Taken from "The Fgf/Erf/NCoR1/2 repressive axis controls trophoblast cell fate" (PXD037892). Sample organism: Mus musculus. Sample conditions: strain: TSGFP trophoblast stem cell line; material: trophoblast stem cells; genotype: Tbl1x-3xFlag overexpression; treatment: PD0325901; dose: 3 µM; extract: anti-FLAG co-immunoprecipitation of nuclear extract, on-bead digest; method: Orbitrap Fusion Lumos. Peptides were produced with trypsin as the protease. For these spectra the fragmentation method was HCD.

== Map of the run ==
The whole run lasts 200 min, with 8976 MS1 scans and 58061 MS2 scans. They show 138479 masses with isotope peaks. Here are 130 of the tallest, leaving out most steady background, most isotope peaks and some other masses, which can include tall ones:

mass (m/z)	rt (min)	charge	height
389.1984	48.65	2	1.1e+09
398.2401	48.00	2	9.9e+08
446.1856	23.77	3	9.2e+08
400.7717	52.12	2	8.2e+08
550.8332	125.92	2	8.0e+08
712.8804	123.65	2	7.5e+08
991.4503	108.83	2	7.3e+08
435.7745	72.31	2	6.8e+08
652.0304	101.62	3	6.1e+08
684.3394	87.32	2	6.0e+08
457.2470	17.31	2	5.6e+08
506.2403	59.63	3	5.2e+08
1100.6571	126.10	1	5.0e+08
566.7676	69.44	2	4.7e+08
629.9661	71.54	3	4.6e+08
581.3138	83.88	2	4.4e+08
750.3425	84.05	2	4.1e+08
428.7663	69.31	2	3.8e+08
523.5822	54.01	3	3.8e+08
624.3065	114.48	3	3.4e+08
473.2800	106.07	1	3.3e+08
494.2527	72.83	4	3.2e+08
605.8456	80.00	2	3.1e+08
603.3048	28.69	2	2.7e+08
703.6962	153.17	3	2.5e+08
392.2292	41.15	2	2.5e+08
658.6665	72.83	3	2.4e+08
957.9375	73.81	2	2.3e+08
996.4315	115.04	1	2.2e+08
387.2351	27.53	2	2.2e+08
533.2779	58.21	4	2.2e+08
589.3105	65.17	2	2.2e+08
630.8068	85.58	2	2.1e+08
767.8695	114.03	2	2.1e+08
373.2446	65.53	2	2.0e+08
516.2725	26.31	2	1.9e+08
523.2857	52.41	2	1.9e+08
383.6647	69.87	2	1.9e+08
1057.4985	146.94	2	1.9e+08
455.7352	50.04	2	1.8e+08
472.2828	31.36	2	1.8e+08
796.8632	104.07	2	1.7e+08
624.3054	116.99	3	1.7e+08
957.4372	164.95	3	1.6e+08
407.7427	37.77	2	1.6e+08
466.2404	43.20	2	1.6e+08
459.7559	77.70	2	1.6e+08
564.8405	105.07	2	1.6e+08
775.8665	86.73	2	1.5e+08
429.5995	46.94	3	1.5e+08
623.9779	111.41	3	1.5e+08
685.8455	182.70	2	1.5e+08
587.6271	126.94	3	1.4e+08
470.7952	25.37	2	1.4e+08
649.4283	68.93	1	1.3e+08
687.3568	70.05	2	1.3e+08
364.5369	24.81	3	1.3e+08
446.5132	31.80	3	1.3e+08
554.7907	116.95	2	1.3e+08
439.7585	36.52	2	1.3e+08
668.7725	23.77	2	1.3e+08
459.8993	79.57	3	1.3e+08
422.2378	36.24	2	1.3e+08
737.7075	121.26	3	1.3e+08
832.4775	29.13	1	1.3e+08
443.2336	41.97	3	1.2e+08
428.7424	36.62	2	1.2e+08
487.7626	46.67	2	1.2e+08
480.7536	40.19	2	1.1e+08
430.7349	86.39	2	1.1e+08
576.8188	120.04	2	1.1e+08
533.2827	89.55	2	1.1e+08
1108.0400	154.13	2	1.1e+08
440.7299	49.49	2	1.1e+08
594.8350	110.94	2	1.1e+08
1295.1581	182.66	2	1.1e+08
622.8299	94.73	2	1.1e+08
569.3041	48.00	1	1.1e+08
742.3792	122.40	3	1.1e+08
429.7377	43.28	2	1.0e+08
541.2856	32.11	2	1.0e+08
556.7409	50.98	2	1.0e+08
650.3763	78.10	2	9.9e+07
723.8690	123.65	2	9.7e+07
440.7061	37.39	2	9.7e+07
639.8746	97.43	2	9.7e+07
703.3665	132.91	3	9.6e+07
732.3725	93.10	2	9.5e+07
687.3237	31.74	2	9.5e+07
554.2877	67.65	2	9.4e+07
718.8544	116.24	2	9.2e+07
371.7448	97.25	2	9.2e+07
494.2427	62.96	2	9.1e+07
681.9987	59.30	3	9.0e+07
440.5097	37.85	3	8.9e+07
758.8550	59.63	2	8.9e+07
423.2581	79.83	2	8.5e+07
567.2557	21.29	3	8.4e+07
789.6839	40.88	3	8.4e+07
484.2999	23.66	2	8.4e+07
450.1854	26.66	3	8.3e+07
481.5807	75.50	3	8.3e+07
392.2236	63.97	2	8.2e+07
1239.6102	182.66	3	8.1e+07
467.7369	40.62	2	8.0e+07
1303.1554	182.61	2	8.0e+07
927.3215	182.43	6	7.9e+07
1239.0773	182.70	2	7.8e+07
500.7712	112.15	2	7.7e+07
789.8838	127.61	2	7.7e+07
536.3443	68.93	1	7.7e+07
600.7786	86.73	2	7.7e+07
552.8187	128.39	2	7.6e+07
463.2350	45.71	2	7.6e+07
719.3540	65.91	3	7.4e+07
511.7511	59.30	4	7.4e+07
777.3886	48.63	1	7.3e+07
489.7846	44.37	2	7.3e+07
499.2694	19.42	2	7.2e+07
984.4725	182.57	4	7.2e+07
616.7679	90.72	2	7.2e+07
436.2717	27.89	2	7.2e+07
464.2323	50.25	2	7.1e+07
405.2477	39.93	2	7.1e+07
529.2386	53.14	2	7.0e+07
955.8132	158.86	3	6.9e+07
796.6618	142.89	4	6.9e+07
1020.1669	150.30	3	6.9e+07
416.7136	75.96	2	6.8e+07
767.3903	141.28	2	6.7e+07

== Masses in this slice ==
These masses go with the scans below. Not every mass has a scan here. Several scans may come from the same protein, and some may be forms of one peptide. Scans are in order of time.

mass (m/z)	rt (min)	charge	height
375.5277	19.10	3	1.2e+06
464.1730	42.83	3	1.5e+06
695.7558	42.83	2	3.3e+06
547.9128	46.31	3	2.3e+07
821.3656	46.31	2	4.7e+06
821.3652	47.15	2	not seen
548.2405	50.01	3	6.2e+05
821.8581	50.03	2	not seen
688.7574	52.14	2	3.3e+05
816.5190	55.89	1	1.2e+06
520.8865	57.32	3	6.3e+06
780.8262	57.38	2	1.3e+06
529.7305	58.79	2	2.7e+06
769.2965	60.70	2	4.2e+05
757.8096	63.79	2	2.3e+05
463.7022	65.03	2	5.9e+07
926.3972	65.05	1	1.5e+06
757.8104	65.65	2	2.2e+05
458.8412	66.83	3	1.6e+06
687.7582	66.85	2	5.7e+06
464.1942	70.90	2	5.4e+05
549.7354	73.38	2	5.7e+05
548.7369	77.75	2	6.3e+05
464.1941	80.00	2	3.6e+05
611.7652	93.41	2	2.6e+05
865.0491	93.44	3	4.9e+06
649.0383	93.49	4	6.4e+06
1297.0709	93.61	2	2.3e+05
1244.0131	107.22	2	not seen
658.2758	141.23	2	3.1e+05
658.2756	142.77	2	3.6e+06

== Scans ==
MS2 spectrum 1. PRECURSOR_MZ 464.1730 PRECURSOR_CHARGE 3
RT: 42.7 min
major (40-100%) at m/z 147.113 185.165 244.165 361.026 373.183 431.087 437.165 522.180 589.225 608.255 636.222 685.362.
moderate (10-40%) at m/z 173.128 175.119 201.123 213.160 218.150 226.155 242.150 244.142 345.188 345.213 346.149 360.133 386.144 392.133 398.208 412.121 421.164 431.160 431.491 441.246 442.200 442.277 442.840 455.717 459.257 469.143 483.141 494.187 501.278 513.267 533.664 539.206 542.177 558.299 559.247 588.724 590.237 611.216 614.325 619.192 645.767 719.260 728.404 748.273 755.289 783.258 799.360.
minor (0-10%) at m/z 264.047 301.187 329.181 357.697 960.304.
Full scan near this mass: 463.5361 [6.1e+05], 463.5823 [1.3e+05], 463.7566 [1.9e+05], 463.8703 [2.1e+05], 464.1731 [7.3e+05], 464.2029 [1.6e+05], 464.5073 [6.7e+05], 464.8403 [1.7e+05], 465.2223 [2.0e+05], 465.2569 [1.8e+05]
What each peak is:
* 147.113 = y1
* 226.155 = y2-H2O
* 244.142 = b2
* 244.165 = y2
* 345.188 = a3
* 345.213 = y3
* 373.183 = b3
* 392.133 = b6++
* 441.246 = y4-H2O
* 442.840 = parent-CH4SO+++
* 459.257 = y4
* 494.187 = a4
* 522.180 = b4
* 590.237 = y5-H2O
* 608.255 = y5
* 619.192 = b5-NH3
* 636.222 = b5
* 719.260 = b6-CH4SO
* 755.289 = y6
* 783.258 = b6
Peptide candidates:
1. RSEC(+45.99)NM(+15.99)C(+45.99)NTPK (confidence 99%)
Source protein: Zinc finger Ran-binding domain-containing protein 2 (Zranb2, Q9R020)

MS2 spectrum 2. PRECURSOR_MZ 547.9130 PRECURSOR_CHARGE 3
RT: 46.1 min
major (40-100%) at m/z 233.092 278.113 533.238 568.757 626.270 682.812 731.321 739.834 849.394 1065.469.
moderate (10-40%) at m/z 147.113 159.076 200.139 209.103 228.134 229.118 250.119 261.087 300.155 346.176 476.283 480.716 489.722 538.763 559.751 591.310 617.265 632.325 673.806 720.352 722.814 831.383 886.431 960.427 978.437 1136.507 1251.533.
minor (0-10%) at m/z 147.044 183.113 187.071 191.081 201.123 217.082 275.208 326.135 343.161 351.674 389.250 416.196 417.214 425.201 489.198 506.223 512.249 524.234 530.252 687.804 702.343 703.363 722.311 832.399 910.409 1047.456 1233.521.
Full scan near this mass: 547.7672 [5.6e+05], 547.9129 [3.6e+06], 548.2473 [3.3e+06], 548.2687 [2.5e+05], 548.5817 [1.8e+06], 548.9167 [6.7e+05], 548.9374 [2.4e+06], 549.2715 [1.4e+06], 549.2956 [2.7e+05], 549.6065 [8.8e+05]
What each peak is:
* 147.113 = y1
* 159.076 = int AS
* 187.071 = int DA
* 200.139 = int NL-CO
* 201.123 = int LD-CO
* 217.082 = int SE
* 228.134 = int NL
* 229.118 = int LD
* 250.119 = a2
* 261.087 = b2-NH3
* 275.208 = y2
* 278.113 = b2
* 300.155 = int LDA
* 343.161 = int NLD
* 351.674 = y6-H2O++
* 389.250 = y3
* 416.196 = y7-H2O++
* 425.201 = y7++
* 476.283 = y4
* 480.716 = y8-H2O++
* 489.198 = b4-NH3
* 489.722 = y8++
* 506.223 = b4
* 524.234 = y9-H2O++
* 533.238 = y9++
* 559.751 = y10-H2O++
* 568.757 = y10++
* 591.310 = y5
* 617.265 = y11-H2O++
* 626.270 = y11++
* 673.806 = y12-H2O++
* 682.812 = y12++
* 702.343 = y6-H2O
* 720.352 = y6
* 731.321 = y13-NH3++
* 739.834 = y13++
* 831.383 = y7-H2O
* 849.394 = y7
* 960.427 = y8-H2O
* 978.437 = y8
* 1047.456 = y9-H2O
* 1065.469 = y9
* 1136.507 = y10
* 1233.521 = y11-H2O
* 1251.533 = y11
Peptide candidates:
1. YNLDASEEEDSNKK (confidence 99%)
Source protein: Zinc finger Ran-binding domain-containing protein 2 (Zranb2, Q9R020)

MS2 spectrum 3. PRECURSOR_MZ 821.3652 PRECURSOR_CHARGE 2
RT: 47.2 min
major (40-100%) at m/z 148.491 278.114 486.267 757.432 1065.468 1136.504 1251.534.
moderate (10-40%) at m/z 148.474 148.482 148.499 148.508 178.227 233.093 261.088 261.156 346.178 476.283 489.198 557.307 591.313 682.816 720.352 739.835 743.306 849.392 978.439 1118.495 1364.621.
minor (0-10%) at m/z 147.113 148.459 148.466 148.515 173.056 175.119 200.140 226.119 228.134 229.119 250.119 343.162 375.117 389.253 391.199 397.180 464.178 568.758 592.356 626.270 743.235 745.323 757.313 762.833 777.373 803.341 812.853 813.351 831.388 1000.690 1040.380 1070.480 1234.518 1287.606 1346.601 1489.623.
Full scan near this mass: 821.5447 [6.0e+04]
The same neutral mass as scan 2, at another charge. Recurring here: that scan's y8, y9, y10, y10++, y11, y11++, y12++ and y13++.
What each peak is:
* 147.113 = y1
* 200.140 = int NL-CO
* 228.134 = int NL
* 229.119 = int LD
* 250.119 = a2
* 261.088 = b2-NH3
* 278.114 = b2
* 343.162 = int NLD
* 389.253 = y3
* 391.199 = b3
* 476.283 = y4
* 489.198 = b4-NH3
* 568.758 = y10++
* 591.313 = y5
* 626.270 = y11++
* 682.816 = y12++
* 720.352 = y6
* 739.835 = y13++
* 812.853 = parent-NH3++
* 813.351 = parent-NH3++ iso1
* 831.388 = y7-H2O
* 849.392 = y7
* 978.439 = y8
* 1065.468 = y9
* 1118.495 = y10-H2O
* 1136.504 = y10
* 1234.518 = y11-NH3
* 1251.534 = y11
* 1346.601 = y12-H2O
* 1364.621 = y12
Peptide candidates:
1. YNLDASEEEDSNKK (confidence 98%)
Source protein: Zinc finger Ran-binding domain-containing protein 2 (Zranb2, Q9R020)

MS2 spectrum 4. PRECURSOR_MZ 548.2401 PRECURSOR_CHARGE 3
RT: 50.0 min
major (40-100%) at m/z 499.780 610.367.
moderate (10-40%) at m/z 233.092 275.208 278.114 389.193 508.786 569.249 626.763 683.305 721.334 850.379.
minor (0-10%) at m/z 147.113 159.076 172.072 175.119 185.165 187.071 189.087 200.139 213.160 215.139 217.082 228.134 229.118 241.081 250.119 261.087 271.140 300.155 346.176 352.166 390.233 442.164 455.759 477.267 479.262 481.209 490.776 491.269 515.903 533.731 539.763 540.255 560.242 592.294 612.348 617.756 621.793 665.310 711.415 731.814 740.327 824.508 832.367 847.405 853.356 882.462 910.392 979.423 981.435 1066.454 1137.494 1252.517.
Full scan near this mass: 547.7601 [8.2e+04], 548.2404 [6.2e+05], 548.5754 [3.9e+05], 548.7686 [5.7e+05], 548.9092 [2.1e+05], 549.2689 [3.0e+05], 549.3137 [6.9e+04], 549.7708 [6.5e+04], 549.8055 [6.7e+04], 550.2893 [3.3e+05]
Compared with scan 2, this peptide measures about 0.98 Da heavier. The peaks in common include scan 2's b2, y1 and y2. Moved by the same mass: scan 2's y3 to 390.233, y4 to 477.267, y5 to 592.294, y6 to 721.334, y7 to 850.379.
What each peak is:
* 147.113 = y1
* 250.119 = a2
* 261.087 = b2-NH3
* 275.208 = y2
* 278.114 = b2
* 300.155 = int LDA
* 352.166 = y6-H2O++
* 390.233 = y3
* 477.267 = y4
* 481.209 = y8-H2O++
* 533.731 = y9++
* 569.249 = y10++
* 592.294 = y5
* 617.756 = y11-H2O++
* 626.763 = y11++
* 683.305 = y12++
* 721.334 = y6
* 731.814 = y13-NH3++
* 740.327 = y13++
* 832.367 = y7-H2O
* 850.379 = y7
* 979.423 = y8
* 1066.454 = y9
* 1137.494 = y10
* 1252.517 = y11
Peptide candidates:
1. YNLDASEEEDSN(+0.98)KK (confidence 99%)
Source protein: Zinc finger Ran-binding domain-containing protein 2 (Zranb2, Q9R020)

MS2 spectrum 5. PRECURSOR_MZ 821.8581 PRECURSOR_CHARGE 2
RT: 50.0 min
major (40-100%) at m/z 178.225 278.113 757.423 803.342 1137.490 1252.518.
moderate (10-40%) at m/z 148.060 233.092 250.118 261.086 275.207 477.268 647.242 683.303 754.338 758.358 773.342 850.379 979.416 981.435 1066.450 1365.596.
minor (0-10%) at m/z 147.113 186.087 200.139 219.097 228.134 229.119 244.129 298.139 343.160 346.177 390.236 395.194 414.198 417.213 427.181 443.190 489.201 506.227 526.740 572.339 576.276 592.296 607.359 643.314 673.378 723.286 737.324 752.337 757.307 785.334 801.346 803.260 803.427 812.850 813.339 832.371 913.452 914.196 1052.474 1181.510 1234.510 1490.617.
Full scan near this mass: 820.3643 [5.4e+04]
Same neutral mass as scan 4, at another charge and at about the same time. Shared peaks include that scan's y4, y5, y7, y8, y9, y10, y11 and y12++.
What each peak is:
* 147.113 = y1
* 200.139 = int NL-CO
* 228.134 = int NL
* 229.119 = int LD
* 244.129 = int N(+0.98)K
* 250.118 = a2
* 261.086 = b2-NH3
* 275.207 = y2
* 278.113 = b2
* 343.160 = int NLD
* 390.236 = y3
* 414.198 = int NLDA
* 477.268 = y4
* 489.201 = b4-NH3
* 506.227 = b4
* 592.296 = y5
* 683.303 = y12++
* 812.850 = parent-H2O++
* 813.339 = parent-NH3++
* 832.371 = y7-H2O
* 850.379 = y7
* 979.416 = y8
* 1066.450 = y9
* 1137.490 = y10
* 1234.510 = y11-H2O
* 1252.518 = y11
* 1365.596 = y12
Peptide candidates:
1. YNLDASEEEDSN(+0.98)KK (confidence 99%)
Source protein: Zinc finger Ran-binding domain-containing protein 2 (Zranb2, Q9R020)

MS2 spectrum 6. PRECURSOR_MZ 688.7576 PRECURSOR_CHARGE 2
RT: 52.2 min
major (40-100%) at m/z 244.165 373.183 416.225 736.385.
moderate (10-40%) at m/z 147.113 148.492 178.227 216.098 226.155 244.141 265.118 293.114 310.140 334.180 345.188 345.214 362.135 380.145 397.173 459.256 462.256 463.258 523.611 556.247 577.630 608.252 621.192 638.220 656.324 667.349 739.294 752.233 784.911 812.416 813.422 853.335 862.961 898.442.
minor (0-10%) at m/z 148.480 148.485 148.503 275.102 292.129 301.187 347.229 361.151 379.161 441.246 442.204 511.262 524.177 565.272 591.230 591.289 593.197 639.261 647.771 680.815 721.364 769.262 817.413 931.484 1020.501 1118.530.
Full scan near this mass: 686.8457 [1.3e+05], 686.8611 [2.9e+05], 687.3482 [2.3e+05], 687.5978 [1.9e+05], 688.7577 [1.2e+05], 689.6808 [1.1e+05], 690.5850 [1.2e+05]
Relative to scan 1, this peptide measures about 14.00 Da lighter. The peaks in common include scan 1's b2, b3, y1, y2, y3, y4 and y5. Shifted by that mass: scan 1's b6 to 769.262.
What each peak is:
* 147.113 = y1
* 226.155 = y2-H2O
* 244.141 = b2
* 244.165 = y2
* 345.188 = a3
* 345.214 = y3
* 373.183 = b3
* 441.246 = y4-H2O
* 459.256 = y4
* 524.177 = b4
* 591.230 = y5-NH3
* 608.252 = y5
* 621.192 = b5-NH3
* 638.220 = b5
* 739.294 = y6
* 752.233 = b6-NH3
* 769.262 = b6
* 853.335 = y7
Peptide candidates:
1. RSEC(+47.98)NMC(+45.99)NTPK (confidence 90%)
Source protein: Zinc finger Ran-binding domain-containing protein 2 (Zranb2, Q9R020)

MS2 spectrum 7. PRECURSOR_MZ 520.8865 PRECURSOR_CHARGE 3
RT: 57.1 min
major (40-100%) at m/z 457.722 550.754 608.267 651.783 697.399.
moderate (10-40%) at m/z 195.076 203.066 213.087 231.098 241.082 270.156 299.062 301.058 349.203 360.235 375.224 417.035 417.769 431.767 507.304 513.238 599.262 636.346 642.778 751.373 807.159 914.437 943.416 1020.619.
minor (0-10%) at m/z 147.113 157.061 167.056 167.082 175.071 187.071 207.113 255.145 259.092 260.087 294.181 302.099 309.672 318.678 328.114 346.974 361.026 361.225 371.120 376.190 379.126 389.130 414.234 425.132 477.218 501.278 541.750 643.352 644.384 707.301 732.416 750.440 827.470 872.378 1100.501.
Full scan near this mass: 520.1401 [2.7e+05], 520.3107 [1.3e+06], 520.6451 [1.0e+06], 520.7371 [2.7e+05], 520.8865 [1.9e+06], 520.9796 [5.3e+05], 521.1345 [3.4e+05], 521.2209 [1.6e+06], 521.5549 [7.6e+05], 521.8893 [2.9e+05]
What each peak is:
* 147.113 = y1
* 175.071 = int SD-CO
* 187.071 = int GE
* 203.066 = int SD
* 231.098 = a2
* 241.082 = b2-H2O
* 259.092 = b2
* 260.087 = int SDG
* 302.099 = int DGE
* 309.672 = y5-H2O++
* 318.678 = y5++
* 328.114 = b3-H2O
* 360.235 = y3
* 376.190 = y6++
* 389.130 = int ESDG
* 457.722 = y7++
* 507.304 = y4
* 513.238 = y8-H2O++
* 541.750 = y9-H2O++
* 550.754 = y9++
* 599.262 = y10-H2O++
* 608.267 = y10++
* 636.346 = y5
* 642.778 = y11-H2O++
* 651.783 = y11++
* 707.301 = y12-H2O++
* 751.373 = y6
* 914.437 = y7
* 1100.501 = y9
Peptide candidates:
1. EESDGEYDEFGRK (confidence 99%)
Source protein: Zinc finger Ran-binding domain-containing protein 2 (Zranb2, Q9R020)

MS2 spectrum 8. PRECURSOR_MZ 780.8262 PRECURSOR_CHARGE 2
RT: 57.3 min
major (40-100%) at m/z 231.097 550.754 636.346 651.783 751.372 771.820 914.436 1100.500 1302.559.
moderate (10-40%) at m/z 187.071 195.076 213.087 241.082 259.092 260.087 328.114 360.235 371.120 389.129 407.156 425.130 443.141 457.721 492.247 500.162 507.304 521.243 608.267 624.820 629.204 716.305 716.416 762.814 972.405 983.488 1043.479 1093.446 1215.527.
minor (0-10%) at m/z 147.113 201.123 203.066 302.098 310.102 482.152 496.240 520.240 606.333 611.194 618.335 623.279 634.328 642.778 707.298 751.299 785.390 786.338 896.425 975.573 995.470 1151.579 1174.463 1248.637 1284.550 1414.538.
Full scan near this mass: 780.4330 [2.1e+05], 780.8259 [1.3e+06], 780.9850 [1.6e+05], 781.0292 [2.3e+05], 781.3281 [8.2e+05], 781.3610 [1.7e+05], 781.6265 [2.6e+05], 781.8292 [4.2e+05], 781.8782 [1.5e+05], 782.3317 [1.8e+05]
Same neutral mass as scan 7, in a different charge state and at about the same time. The peaks in common include that scan's y5, y6, y7, y7++, y9, y9++, y10++ and y11++.
What each peak is:
* 147.113 = y1
* 187.071 = int GE
* 203.066 = int SD
* 231.097 = a2
* 241.082 = b2-H2O
* 259.092 = b2
* 260.087 = int SDG
* 302.098 = int DGE
* 328.114 = b3-H2O
* 360.235 = y3
* 389.129 = int ESDG
* 443.141 = b4-H2O
* 457.721 = y7++
* 500.162 = b5-H2O
* 507.304 = y4
* 550.754 = y9++
* 608.267 = y10++
* 618.335 = y5-H2O
* 629.204 = b6-H2O
* 636.346 = y5
* 642.778 = y11-H2O++
* 651.783 = y11++
* 707.298 = y12-H2O++
* 716.305 = y12++
* 751.372 = y6
* 771.820 = parent-H2O++
* 896.425 = y7-H2O
* 914.436 = y7
* 1043.479 = y8
* 1100.500 = y9
* 1215.527 = y10
* 1284.550 = y11-H2O
* 1302.559 = y11
* 1414.538 = b12
Peptide candidates:
1. EESDGEYDEFGRK (confidence 99%)
Source protein: Zinc finger Ran-binding domain-containing protein 2 (Zranb2, Q9R020)

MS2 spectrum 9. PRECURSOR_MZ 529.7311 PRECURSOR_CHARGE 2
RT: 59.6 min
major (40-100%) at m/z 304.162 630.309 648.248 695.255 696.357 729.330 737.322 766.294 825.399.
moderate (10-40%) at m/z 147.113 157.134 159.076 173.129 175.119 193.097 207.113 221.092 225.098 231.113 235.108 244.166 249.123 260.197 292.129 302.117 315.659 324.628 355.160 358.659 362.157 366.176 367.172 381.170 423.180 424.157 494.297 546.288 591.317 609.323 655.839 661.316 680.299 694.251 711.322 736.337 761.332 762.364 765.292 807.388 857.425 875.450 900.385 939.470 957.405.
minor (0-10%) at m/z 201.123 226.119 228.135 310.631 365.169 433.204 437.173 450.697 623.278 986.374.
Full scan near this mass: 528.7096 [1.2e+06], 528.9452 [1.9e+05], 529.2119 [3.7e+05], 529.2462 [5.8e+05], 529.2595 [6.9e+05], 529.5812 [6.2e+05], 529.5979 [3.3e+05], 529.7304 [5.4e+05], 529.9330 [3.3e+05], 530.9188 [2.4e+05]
What each peak is:
* 159.076 = b2
* 175.119 = y1
* 304.162 = y2
* 450.697 = y8++
* 623.278 = y5
* 680.299 = y6
* 737.322 = y7
* 900.385 = y8
* 957.405 = y9
Peptide candidates:
1. TGYGGGFN(+0.98)ER (confidence 98%)
Source protein: Zinc finger Ran-binding domain-containing protein 2 (Zranb2, Q9R020)

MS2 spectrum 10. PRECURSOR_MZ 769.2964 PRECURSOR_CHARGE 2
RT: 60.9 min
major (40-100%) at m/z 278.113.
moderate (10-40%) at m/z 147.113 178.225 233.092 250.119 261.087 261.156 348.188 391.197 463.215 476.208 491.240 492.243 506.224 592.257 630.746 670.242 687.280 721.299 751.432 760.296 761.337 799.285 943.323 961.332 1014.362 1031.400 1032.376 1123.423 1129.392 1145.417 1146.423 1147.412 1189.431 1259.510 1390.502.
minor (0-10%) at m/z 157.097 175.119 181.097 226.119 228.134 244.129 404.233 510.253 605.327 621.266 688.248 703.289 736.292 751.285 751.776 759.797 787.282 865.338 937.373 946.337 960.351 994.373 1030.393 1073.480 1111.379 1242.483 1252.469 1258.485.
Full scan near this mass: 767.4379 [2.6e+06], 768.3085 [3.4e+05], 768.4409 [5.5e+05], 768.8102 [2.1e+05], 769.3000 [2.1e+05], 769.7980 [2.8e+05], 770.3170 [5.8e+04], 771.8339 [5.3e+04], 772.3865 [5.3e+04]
What each peak is: nothing assigned
Peptide candidates: unidentified

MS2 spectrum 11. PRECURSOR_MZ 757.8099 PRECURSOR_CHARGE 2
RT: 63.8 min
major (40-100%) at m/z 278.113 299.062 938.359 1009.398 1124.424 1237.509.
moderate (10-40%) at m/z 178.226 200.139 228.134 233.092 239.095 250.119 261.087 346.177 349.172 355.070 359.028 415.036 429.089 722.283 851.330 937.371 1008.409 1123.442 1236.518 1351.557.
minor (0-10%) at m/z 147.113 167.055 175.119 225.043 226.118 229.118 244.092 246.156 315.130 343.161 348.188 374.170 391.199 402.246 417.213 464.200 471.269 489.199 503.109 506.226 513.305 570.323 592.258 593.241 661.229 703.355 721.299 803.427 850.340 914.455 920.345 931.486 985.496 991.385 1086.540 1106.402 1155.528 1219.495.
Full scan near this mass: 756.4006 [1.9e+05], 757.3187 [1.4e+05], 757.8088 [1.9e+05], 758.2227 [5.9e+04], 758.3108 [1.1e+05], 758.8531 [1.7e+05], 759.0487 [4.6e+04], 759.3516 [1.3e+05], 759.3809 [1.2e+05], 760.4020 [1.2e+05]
Against scan 4, this peptide measures about 128.09 Da lighter. The peaks in common include that scan's b2 and y1. Moved by the same mass: scan 4's y4 to 349.172 (y3 here), y5 to 464.200 (y4 here), y6 to 593.241 (y5 here), y7 to 722.283 (y6 here), y8 to 851.330 (y7 here).
What each peak is:
* 147.113 = y1
* 200.139 = int NL-CO
* 228.134 = int NL
* 229.118 = int LD
* 250.119 = a2
* 261.087 = b2-NH3
* 278.113 = b2
* 343.161 = int NLD
* 349.172 = y3
* 374.170 = b3-NH3
* 391.199 = b3
* 464.200 = y4
* 489.199 = b4-NH3
* 506.226 = b4
* 593.241 = y5
* 722.283 = y6
* 851.330 = y7
* 920.345 = y8-H2O
* 938.359 = y8
* 991.385 = y9-H2O
* 1009.398 = y9
* 1106.402 = y10-H2O
* 1124.424 = y10
* 1219.495 = y11-H2O
* 1237.509 = y11
* 1351.557 = y12
Peptide candidates:
1. YNLDASEEEDSN(+0.98)K (confidence 95%)
Source protein: Zinc finger Ran-binding domain-containing protein 2 (Zranb2, Q9R020)

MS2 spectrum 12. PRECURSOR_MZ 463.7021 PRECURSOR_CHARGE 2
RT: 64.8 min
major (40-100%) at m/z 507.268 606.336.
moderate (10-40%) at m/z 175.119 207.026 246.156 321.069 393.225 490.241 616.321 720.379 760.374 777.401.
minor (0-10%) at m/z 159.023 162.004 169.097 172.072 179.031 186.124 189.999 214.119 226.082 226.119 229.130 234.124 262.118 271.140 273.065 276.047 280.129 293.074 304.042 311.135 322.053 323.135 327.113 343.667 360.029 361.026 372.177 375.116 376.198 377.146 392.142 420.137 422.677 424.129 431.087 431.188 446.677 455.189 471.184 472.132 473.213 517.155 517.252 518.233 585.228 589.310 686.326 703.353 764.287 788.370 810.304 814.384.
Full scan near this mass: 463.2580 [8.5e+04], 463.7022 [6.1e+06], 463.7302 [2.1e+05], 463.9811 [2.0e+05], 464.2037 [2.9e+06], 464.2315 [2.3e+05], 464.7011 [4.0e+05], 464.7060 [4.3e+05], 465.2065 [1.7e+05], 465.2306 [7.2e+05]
What each peak is:
* 172.072 = int GN
* 175.119 = y1
* 179.031 = a2
* 186.124 = int NV-CO
* 207.026 = b2
* 214.119 = int NV
* 229.130 = y2-NH3
* 234.124 = int NF-CO
* 246.156 = y2
* 262.118 = int NF
* 271.140 = int GNV
* 293.074 = a3
* 304.042 = b3-NH3
* 321.069 = b3
* 376.198 = y3-NH3
* 392.142 = a4
* 393.225 = y3
* 420.137 = b4
* 455.189 = parent-NH3++
* 490.241 = y4-NH3
* 507.268 = y4
* 517.155 = b5-NH3
* 589.310 = y5-NH3
* 606.336 = y5
* 703.353 = y6-NH3
* 720.379 = y6
* 760.374 = y7-NH3
* 777.401 = y7
Peptide candidates:
1. C(+45.99)GNVNFAR (confidence 99%)
Source protein: Zinc finger Ran-binding domain-containing protein 2 (Zranb2, Q9R020)

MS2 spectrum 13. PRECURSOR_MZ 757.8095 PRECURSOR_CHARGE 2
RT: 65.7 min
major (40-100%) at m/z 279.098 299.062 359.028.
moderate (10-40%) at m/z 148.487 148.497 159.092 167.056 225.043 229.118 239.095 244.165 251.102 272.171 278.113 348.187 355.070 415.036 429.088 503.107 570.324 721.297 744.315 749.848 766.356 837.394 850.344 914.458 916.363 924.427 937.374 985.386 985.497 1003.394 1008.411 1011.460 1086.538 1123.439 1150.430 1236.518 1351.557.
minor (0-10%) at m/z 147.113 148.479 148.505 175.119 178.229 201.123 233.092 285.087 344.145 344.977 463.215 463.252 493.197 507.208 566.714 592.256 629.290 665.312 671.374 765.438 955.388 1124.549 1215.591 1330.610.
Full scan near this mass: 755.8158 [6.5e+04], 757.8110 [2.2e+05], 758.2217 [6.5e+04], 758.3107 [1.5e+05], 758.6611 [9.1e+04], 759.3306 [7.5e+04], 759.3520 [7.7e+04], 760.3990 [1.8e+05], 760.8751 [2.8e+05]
What each peak is:
* 147.113 = y1
* 251.102 = a2
* 279.098 = b2
* 344.145 = int N(+0.98)LD
* 348.187 = y3
* 463.215 = y4
* 507.208 = b4
* 592.256 = y5
* 721.297 = y6
* 850.344 = y7
* 937.374 = y8
* 1008.411 = y9
* 1123.439 = y10
* 1236.518 = y11
* 1351.557 = y12
Peptide candidates:
1. YN(+0.98)LDASEEEDSNK (confidence 98%)
Source protein: Zinc finger Ran-binding domain-containing protein 2 (Zranb2, Q9R020)

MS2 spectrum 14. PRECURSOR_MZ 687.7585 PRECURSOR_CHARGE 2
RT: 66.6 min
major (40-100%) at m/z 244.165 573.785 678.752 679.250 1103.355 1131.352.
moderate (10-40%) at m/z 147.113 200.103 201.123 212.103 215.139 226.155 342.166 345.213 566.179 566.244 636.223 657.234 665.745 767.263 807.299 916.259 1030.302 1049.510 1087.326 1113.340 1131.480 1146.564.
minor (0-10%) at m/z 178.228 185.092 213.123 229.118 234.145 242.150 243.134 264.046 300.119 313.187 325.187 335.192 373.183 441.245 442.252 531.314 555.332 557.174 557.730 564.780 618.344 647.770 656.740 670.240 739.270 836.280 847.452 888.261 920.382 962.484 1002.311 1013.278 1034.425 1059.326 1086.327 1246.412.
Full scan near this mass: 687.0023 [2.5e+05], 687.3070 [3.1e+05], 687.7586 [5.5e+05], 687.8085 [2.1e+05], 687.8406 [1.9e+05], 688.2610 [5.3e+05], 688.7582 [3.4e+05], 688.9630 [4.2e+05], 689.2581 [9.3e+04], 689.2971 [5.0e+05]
Against scan 6, this peptide measures about 2.00 Da lighter. Shared peaks include scan 6's b3, y1, y2 and y3. Shifted by that mass: scan 6's b5 to 636.223, b6 to 767.263.
What each peak is:
* 147.113 = y1
* 226.155 = y2-H2O
* 244.165 = y2
* 264.046 = int C(+45.99)N
* 345.213 = y3
* 373.183 = b3
* 441.245 = y4-H2O
* 557.174 = b9-H2O++
* 566.179 = b9++
* 636.223 = b5
* 678.752 = parent-H2O++
* 679.250 = parent-NH3++
* 739.270 = a6
* 767.263 = b6
* 888.261 = a7
* 916.259 = b7
* 1002.311 = a8
* 1013.278 = b8-NH3
* 1030.302 = b8
* 1103.355 = a9
* 1113.340 = b9-H2O
* 1131.352 = b9
Peptide candidates:
1. RSEC(+45.99)NMC(+45.99)NTPK (confidence 99%)
Source protein: Zinc finger Ran-binding domain-containing protein 2 (Zranb2, Q9R020)

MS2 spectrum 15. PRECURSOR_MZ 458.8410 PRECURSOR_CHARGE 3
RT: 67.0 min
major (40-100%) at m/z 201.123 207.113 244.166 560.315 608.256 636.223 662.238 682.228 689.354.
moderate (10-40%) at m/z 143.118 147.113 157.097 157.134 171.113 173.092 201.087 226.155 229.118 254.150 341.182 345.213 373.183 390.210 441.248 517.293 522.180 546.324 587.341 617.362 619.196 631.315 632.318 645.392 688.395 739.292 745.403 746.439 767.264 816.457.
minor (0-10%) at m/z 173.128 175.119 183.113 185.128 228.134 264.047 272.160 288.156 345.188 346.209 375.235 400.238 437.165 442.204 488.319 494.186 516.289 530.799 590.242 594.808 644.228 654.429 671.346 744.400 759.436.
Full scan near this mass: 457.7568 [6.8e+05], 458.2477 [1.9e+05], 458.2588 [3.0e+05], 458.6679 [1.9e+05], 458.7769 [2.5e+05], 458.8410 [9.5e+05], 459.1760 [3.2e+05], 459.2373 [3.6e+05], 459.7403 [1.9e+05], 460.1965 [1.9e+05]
The same neutral mass as scan 14, in a different charge state and at about the same time. The peaks in common include that scan's b3, b5, b6, y1, y2 and y3.
What each peak is:
* 147.113 = y1
* 226.155 = y2-H2O
* 244.166 = y2
* 345.188 = a3
* 345.213 = y3
* 373.183 = b3
* 441.248 = y4-H2O
* 494.186 = a4
* 522.180 = b4
* 590.242 = y5-H2O
* 608.256 = y5
* 619.196 = b5-NH3
* 636.223 = b5
* 739.292 = y6
* 767.264 = b6
Peptide candidates:
1. RSEC(+45.99)NMC(+45.99)NTPK (confidence 99%)
Source protein: Zinc finger Ran-binding domain-containing protein 2 (Zranb2, Q9R020)

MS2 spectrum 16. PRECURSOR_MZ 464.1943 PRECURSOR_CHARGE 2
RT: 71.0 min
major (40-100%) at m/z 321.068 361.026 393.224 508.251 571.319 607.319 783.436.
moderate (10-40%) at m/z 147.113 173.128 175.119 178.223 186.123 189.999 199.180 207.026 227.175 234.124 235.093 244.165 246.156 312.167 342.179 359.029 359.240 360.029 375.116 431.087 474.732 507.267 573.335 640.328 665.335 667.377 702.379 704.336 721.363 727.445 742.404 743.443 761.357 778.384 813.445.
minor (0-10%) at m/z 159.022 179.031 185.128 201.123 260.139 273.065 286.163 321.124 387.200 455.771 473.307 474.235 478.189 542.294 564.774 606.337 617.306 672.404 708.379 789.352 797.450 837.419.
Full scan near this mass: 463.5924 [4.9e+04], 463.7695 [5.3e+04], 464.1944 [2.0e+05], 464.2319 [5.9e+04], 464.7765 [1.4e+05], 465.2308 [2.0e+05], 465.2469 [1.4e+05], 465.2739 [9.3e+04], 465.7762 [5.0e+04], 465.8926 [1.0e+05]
Compared with scan 12, the neutral mass is about 0.98 Da heavier. The peaks in common include scan 12's b2, b3, y1, y2 and y3. Shifted by that mass: scan 12's y4 to 508.251, y5 to 607.319, y6 to 721.363, y7 to 778.384.
What each peak is:
* 175.119 = y1
* 179.031 = a2
* 207.026 = b2
* 246.156 = y2
* 321.068 = b3
* 393.224 = y3
* 508.251 = y4
* 607.319 = y5
* 704.336 = y6-NH3
* 721.363 = y6
* 761.357 = y7-NH3
* 778.384 = y7
Peptide candidates:
1. C(+45.99)GNVN(+0.98)FAR (confidence 99%)
Source protein: Zinc finger Ran-binding domain-containing protein 2 (Zranb2, Q9R020)

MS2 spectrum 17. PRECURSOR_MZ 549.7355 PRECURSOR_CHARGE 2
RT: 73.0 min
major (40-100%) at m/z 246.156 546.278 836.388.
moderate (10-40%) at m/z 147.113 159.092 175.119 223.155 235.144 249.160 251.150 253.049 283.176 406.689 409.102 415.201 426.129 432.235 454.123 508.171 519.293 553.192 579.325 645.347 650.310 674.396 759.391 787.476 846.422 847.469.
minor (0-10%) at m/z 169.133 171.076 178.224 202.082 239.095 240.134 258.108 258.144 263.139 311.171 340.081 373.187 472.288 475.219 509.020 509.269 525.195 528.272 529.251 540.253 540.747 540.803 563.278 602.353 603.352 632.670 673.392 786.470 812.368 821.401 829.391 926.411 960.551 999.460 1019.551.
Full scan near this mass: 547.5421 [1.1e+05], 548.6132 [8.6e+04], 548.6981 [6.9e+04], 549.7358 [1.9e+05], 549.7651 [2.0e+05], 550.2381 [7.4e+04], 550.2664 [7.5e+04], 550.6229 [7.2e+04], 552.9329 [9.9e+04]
What each peak is:
* 159.092 = imm(W)
* 175.119 = y1
* 246.156 = y2
* 253.049 = b2
* 340.081 = b3
* 426.129 = a4
* 432.235 = y3
* 454.123 = b4
* 525.195 = a5
* 529.251 = y4-NH3
* 546.278 = y4
* 553.192 = b5
* 645.347 = y5
* 759.391 = y6
* 829.391 = y7-NH3
* 846.422 = y7
Peptide candidates:
1. TC(+47.98)SNVNWAR (confidence 85%)
2. other (confidence 15%)
Source protein: Zinc finger Ran-binding domain-containing protein 2 (Zranb2, Q9R020)

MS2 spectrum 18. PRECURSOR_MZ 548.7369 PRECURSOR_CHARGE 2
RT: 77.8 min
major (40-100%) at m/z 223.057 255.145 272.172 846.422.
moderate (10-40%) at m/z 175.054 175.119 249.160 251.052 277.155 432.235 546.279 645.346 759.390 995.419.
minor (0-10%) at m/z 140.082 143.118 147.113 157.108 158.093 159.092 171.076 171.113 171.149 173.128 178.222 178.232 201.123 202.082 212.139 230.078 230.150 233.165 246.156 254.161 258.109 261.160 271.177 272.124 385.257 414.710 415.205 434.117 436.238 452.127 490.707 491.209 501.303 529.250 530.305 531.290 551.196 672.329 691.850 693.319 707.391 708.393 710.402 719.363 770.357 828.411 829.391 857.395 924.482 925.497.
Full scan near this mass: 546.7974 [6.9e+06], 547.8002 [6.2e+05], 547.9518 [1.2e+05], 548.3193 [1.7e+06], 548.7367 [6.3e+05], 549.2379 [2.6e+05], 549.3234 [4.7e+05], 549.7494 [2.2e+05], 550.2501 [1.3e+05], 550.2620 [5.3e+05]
Compared with scan 17, this peptide measures about 2.00 Da lighter. Shared peaks include that scan's y1, y2, y3, y4, y5, y6 and y7. Moved by the same mass: that scan's b2 to 251.052, b4 to 452.127, b5 to 551.196.
What each peak is:
* 157.108 = y1-H2O
* 158.093 = y1-NH3
* 159.092 = imm(W)
* 175.119 = y1
* 202.082 = int SN
* 223.057 = a2
* 246.156 = y2
* 251.052 = b2
* 414.710 = y7-H2O++
* 415.205 = y3-NH3
* 432.235 = y3
* 434.117 = b4-H2O
* 452.127 = b4
* 529.250 = y4-NH3
* 546.279 = y4
* 551.196 = b5
* 645.346 = y5
* 759.390 = y6
* 828.411 = y7-H2O
* 829.391 = y7-NH3
* 846.422 = y7
* 995.419 = y8
Peptide candidates:
1. TC(+45.99)SNVNWAR (confidence 99%)
Source protein: Zinc finger Ran-binding domain-containing protein 2 (Zranb2, Q9R020)

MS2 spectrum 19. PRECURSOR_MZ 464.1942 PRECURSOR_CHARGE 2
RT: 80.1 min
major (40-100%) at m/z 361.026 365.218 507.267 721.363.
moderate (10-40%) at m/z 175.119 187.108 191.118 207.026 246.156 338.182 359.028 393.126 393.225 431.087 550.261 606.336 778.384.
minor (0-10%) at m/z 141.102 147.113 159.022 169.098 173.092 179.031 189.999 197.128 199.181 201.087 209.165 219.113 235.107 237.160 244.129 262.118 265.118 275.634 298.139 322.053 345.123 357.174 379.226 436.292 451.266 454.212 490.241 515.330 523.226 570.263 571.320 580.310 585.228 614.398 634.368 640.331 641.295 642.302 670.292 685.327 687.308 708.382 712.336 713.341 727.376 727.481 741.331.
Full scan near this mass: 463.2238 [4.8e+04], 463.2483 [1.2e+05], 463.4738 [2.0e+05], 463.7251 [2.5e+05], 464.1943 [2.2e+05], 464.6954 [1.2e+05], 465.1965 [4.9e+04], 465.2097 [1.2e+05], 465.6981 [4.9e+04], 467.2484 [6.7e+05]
The same precursor as scan 16, but 9 min later. A modification may sit on another residue here, which would move the fragments between the two sites. Recurring here: scan 16's b2, y1, y2, y3, y6 and y7.
What each peak is:
* 175.119 = y1
* 179.031 = a2
* 207.026 = b2
* 246.156 = y2
* 322.053 = b3
* 393.225 = y3
* 490.241 = y4-NH3
* 507.267 = y4
* 606.336 = y5
* 721.363 = y6
* 778.384 = y7
Peptide candidates:
1. C(+45.99)GN(+0.98)VNFAR (confidence 99%)
Source protein: Zinc finger Ran-binding domain-containing protein 2 (Zranb2, Q9R020)

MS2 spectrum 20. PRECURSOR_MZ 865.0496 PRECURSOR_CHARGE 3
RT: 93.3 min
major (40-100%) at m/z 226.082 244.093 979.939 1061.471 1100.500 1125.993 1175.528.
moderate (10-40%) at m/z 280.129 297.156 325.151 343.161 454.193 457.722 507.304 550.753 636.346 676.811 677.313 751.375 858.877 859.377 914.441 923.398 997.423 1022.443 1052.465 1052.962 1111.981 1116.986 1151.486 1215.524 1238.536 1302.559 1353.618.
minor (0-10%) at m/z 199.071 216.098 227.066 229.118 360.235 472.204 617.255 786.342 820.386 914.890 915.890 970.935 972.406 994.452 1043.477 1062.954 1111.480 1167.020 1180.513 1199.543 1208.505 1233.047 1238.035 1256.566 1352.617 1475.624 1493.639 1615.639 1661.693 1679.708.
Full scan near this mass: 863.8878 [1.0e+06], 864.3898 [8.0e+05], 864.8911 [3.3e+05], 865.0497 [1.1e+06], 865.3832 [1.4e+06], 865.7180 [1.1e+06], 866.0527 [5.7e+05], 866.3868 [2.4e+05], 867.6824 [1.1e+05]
Compared with scan 8, the neutral mass is about 1032.49 Da heavier. The peaks in common include that scan's y6, y7, y7++, y8, y9, y9++, y10 and y11.
What each peak is:
* 216.098 = a2
* 226.082 = b2-H2O
* 227.066 = b2-NH3
* 229.118 = int VE
* 244.093 = b2
* 325.151 = b3-H2O
* 343.161 = b3
* 360.235 = y3
* 454.193 = b4-H2O
* 457.722 = y7++
* 472.204 = b4
* 507.304 = y4
* 550.753 = y9++
* 617.255 = b5-H2O
* 636.346 = y5
* 751.375 = y6
* 858.877 = y14++
* 859.377 = parent-NH3+++
* 914.441 = y7
* 914.890 = y15-NH3++
* 923.398 = y15++
* 970.935 = y16-H2O++
* 979.939 = y16++
* 1043.477 = y8
* 1052.465 = y17-H2O++
* 1052.962 = y17-NH3++
* 1061.471 = y17++
* 1100.500 = y9
* 1116.986 = y18-H2O++
* 1125.993 = y18++
* 1167.020 = y19-NH3++
* 1175.528 = y19++
* 1215.524 = y10
* 1302.559 = y11
* 1475.624 = b12-H2O
* 1493.639 = b12
* 1661.693 = b14-H2O
* 1679.708 = b14
Peptide candidates:
1. ENVEYIEREESDGEYDEFGRK (confidence 99%)
Source protein: Zinc finger Ran-binding domain-containing protein 2 (Zranb2, Q9R020)

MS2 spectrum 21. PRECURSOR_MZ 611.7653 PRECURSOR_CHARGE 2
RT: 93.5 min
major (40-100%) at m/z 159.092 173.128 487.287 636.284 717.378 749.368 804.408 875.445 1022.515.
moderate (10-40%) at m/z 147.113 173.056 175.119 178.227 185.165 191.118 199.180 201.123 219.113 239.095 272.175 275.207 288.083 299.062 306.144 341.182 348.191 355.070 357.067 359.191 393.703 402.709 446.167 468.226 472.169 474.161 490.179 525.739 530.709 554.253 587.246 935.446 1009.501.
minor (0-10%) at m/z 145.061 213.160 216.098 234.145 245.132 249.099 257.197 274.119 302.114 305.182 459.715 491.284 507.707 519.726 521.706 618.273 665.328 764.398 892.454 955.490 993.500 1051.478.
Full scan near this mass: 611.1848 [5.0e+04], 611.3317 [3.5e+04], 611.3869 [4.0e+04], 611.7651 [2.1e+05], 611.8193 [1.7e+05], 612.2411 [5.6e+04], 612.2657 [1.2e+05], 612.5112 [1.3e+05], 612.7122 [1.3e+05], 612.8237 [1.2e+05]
What each peak is:
* 145.061 = a2
* 147.113 = y1
* 159.092 = imm(W)
* 173.056 = b2
* 257.197 = y2-H2O
* 275.207 = y2
* 288.083 = b3
* 341.182 = int PDK
* 446.167 = a4
* 459.715 = y7-NH3++
* 468.226 = y7++
* 474.161 = b4
* 487.287 = y4
* 490.179 = int C(+45.99)PDK
* 525.739 = y8++
* 554.253 = y9++
* 587.246 = b5
* 618.273 = y5-H2O
* 636.284 = y5
* 749.368 = y6
* 935.446 = y7
Peptide candidates:
1. DGDWIC(+45.99)PDKK (confidence 99%)
Source protein: Zinc finger Ran-binding domain-containing protein 2 (Zranb2, Q9R020)

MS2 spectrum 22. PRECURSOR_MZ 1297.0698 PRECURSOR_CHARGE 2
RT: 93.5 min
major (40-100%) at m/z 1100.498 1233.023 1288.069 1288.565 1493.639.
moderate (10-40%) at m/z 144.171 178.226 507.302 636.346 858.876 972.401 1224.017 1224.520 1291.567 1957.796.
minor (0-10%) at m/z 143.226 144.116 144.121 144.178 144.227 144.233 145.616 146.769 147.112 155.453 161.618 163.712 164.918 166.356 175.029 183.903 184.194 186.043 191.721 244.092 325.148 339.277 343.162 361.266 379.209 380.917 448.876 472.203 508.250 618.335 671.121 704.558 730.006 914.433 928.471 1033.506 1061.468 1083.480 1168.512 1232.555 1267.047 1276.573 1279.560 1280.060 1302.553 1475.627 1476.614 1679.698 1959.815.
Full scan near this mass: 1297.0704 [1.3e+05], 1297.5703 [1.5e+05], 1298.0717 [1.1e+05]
The same neutral mass as scan 20, at another charge and at about the same time. The peaks in common include that scan's b14, y4, y5, y7, y9, y11, y14++ and y17++.
What each peak is:
* 147.112 = y1
* 244.092 = b2
* 325.148 = b3-H2O
* 343.162 = b3
* 472.203 = b4
* 507.302 = y4
* 618.335 = y5-H2O
* 636.346 = y5
* 858.876 = y14++
* 914.433 = y7
* 1061.468 = y17++
* 1083.480 = y9-NH3
* 1100.498 = y9
* 1224.017 = b20++
* 1224.520 = b20++ iso1
* 1232.555 = y20++
* 1288.069 = parent-H2O++
* 1288.565 = parent-NH3++
* 1291.567 = b10
* 1302.553 = y11
* 1475.627 = b12-H2O
* 1476.614 = b12-NH3
* 1493.639 = b12
* 1679.698 = b14
* 1957.796 = b16
Peptide candidates:
1. ENVEYIEREESDGEYDEFGRK (confidence 99%)
Source protein: Zinc finger Ran-binding domain-containing protein 2 (Zranb2, Q9R020)

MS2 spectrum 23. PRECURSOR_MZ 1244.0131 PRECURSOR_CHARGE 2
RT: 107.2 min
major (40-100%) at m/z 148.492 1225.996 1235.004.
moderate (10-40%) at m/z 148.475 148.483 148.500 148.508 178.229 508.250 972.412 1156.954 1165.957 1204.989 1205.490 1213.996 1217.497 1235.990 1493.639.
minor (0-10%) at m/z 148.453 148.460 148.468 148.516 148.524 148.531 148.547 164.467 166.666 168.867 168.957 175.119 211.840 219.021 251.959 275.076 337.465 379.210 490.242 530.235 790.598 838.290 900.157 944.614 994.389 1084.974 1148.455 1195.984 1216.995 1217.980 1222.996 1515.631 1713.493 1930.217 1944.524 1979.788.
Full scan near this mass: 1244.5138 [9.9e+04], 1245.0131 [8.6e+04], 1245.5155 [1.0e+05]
What each peak is:
* 175.119 = y1
* 379.210 = y3
* 490.242 = y4-H2O
* 508.250 = y4
* 994.389 = y8
* 1148.455 = b19-NH3++
* 1156.954 = b19++
* 1235.004 = parent-H2O++
* 1493.639 = b12
* 1979.788 = b16
Peptide candidates:
1. ENVEYIEREESDGEYDEFGR with a sodium ion in place of a proton (+21.982 Da) (unlocalised) (confidence 40%)
2. other (confidence 60%)
Source protein: Zinc finger Ran-binding domain-containing protein 2 (Zranb2, Q9R020), if the peptide is right

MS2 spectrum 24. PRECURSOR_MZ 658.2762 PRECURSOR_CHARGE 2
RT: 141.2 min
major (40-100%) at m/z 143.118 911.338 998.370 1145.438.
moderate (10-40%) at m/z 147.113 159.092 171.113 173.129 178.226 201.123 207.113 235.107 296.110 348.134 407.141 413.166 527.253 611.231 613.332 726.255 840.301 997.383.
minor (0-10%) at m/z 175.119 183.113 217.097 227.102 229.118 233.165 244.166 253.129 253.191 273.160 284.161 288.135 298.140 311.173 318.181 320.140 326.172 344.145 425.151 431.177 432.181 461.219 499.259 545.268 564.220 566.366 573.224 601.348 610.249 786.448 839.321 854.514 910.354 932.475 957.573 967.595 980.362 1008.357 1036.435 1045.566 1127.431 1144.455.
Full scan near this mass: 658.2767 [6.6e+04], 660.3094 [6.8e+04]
What each peak is:
* 143.118 = a2
* 147.113 = y1
* 159.092 = imm(W)
* 171.113 = b2
* 207.113 = int FS-CO
* 217.097 = int FS-H2O
* 235.107 = int FS
* 296.110 = y2
* 318.181 = b3
* 407.141 = y3-H2O
* 425.151 = y3
* 564.220 = y9-H2O++
* 573.224 = y9++
* 611.231 = y4
* 726.255 = y5
* 840.301 = y6
* 911.338 = y7
* 980.362 = y8-H2O
* 998.370 = y8
* 1127.431 = y9-H2O
* 1145.438 = y9
Peptide candidates:
1. GLFSANDWQ(+0.98)C(+45.99)K (confidence 99%)
Source protein: Zinc finger Ran-binding domain-containing protein 2 (Zranb2, Q9R020)

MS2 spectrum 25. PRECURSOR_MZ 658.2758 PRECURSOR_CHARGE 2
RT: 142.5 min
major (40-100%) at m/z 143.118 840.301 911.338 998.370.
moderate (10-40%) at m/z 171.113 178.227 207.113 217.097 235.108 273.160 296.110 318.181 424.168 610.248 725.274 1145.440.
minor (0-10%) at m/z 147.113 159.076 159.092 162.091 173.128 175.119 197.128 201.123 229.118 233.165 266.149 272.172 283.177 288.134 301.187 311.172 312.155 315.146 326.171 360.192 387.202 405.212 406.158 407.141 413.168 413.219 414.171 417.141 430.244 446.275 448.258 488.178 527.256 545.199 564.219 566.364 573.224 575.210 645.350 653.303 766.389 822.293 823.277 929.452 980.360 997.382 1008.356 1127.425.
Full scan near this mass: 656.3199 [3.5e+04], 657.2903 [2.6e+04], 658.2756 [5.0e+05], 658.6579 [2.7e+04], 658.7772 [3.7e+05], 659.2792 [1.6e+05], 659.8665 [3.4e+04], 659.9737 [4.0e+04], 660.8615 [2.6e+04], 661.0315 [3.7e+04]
Same precursor as scan 24. A modification may sit on another residue here, which would move the fragments between the two sites. Recurring here: that scan's b3, y1, y2, y6, y7, y8, y9 and y9++.
What each peak is:
* 143.118 = a2
* 147.113 = y1
* 159.076 = int SA
* 159.092 = imm(W)
* 171.113 = b2
* 207.113 = int FS-CO
* 217.097 = int FS-H2O
* 235.108 = int FS
* 296.110 = y2
* 315.146 = int WQ
* 318.181 = b3
* 387.202 = b4-H2O
* 405.212 = b4
* 406.158 = y3-H2O
* 407.141 = y3-NH3
* 417.141 = int N(+0.98)DW
* 424.168 = y3
* 488.178 = int AN(+0.98)DW
* 545.199 = int N(+0.98)DWQ
* 564.219 = y9-H2O++
* 573.224 = y9++
* 610.248 = y4
* 725.274 = y5
* 822.293 = y6-H2O
* 823.277 = y6-NH3
* 840.301 = y6
* 911.338 = y7
* 980.360 = y8-H2O
* 998.370 = y8
* 1127.425 = y9-H2O
* 1145.440 = y9
Peptide candidates:
1. GLFSAN(+0.98)DWQC(+45.99)K (confidence 99%)
Source protein: Zinc finger Ran-binding domain-containing protein 2 (Zranb2, Q9R020)

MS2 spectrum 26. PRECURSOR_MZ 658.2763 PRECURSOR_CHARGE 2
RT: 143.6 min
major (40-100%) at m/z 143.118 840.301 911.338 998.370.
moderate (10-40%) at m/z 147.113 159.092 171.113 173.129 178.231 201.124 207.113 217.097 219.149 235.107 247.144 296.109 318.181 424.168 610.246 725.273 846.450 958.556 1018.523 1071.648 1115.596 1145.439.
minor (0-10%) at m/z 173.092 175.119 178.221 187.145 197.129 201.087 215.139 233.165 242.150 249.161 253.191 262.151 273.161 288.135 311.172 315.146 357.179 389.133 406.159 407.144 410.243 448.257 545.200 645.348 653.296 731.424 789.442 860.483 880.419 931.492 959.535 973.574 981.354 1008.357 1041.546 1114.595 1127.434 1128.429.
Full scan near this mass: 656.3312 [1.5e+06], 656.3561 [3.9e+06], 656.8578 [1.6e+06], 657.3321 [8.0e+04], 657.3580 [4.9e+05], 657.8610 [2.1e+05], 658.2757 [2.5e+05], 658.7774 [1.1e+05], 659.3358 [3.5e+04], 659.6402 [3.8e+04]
Same precursor as scan 24, but 2 min later. A modification may sit on another residue here, which would move the fragments between the two sites. The peaks in common include that scan's b2, b3, y1, y2, y6, y7, y8 and y9.
What each peak is:
* 143.118 = a2
* 147.113 = y1
* 159.092 = imm(W)
* 171.113 = b2
* 207.113 = int FS-CO
* 217.097 = int FS-H2O
* 235.107 = int FS
* 296.109 = y2
* 315.146 = int WQ
* 318.181 = b3
* 389.133 = int SAN(+0.98)D
* 406.159 = y3-H2O
* 407.144 = y3-NH3
* 424.168 = y3
* 545.200 = int N(+0.98)DWQ
* 610.246 = y4
* 725.273 = y5
* 840.301 = y6
* 911.338 = y7
* 998.370 = y8
* 1127.434 = y9-H2O
* 1128.429 = y9-H2O iso1
* 1145.439 = y9
Peptide candidates:
1. GLFSAN(+0.98)DWQC(+45.99)K (confidence 99%)
Source protein: Zinc finger Ran-binding domain-containing protein 2 (Zranb2, Q9R020)

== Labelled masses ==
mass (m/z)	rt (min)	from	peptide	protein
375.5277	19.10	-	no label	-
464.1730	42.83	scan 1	RSEC(+45.99)NM(+15.99)C(+45.99)NTPK	Zranb2
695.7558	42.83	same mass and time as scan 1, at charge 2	RSEC(+45.99)NM(+15.99)C(+45.99)NTPK	Zranb2
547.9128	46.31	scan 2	YNLDASEEEDSNKK	Zranb2
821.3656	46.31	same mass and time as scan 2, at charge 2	YNLDASEEEDSNKK	Zranb2
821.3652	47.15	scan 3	YNLDASEEEDSNKK	Zranb2
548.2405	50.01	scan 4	YNLDASEEEDSN(+0.98)KK	Zranb2
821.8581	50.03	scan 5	YNLDASEEEDSN(+0.98)KK	Zranb2
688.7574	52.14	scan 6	RSEC(+47.98)NMC(+45.99)NTPK	Zranb2
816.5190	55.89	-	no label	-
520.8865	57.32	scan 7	EESDGEYDEFGRK	Zranb2
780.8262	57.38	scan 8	EESDGEYDEFGRK	Zranb2
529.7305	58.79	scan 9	TGYGGGFN(+0.98)ER	Zranb2
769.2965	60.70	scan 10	no label	-
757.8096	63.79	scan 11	YNLDASEEEDSN(+0.98)K	Zranb2
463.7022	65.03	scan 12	C(+45.99)GNVNFAR	Zranb2
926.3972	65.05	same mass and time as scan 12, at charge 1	C(+45.99)GNVNFAR	Zranb2
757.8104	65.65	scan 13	YN(+0.98)LDASEEEDSNK	Zranb2
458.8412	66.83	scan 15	RSEC(+45.99)NMC(+45.99)NTPK	Zranb2
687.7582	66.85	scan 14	RSEC(+45.99)NMC(+45.99)NTPK	Zranb2
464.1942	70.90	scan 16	C(+45.99)GNVN(+0.98)FAR	Zranb2
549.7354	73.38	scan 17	TC(+47.98)SNVNWAR	Zranb2
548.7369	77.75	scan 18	TC(+45.99)SNVNWAR	Zranb2
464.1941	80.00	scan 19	C(+45.99)GN(+0.98)VNFAR	Zranb2
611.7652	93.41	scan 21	DGDWIC(+45.99)PDKK	Zranb2
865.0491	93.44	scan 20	ENVEYIEREESDGEYDEFGRK	Zranb2
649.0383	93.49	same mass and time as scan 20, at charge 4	ENVEYIEREESDGEYDEFGRK	Zranb2
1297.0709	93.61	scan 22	ENVEYIEREESDGEYDEFGRK	Zranb2
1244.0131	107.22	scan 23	ENVEYIEREESDGEYDEFGR, carrying a sodium ion in place of a proton (+21.982 Da) at an undetermined site (only a guess)	Zranb2, if the peptide is right
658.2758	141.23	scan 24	GLFSANDWQ(+0.98)C(+45.99)K	Zranb2
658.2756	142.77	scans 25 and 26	GLFSAN(+0.98)DWQC(+45.99)K	Zranb2

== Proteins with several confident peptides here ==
- Scans 1, 2, 3, 4, 5, 6, 7, 8, 9, 11, 12, 13, 14, 15, 16, 17, 18, 19, 20, 21, 22, 24, 25 and 26: 10 peptides of Zinc finger Ran-binding domain-containing protein 2 (Zranb2, Q9R020). These scans cover residues 10-27, 62-92, 100-130 and 183-196 of its 330 residues. Scan 23 may belong here too.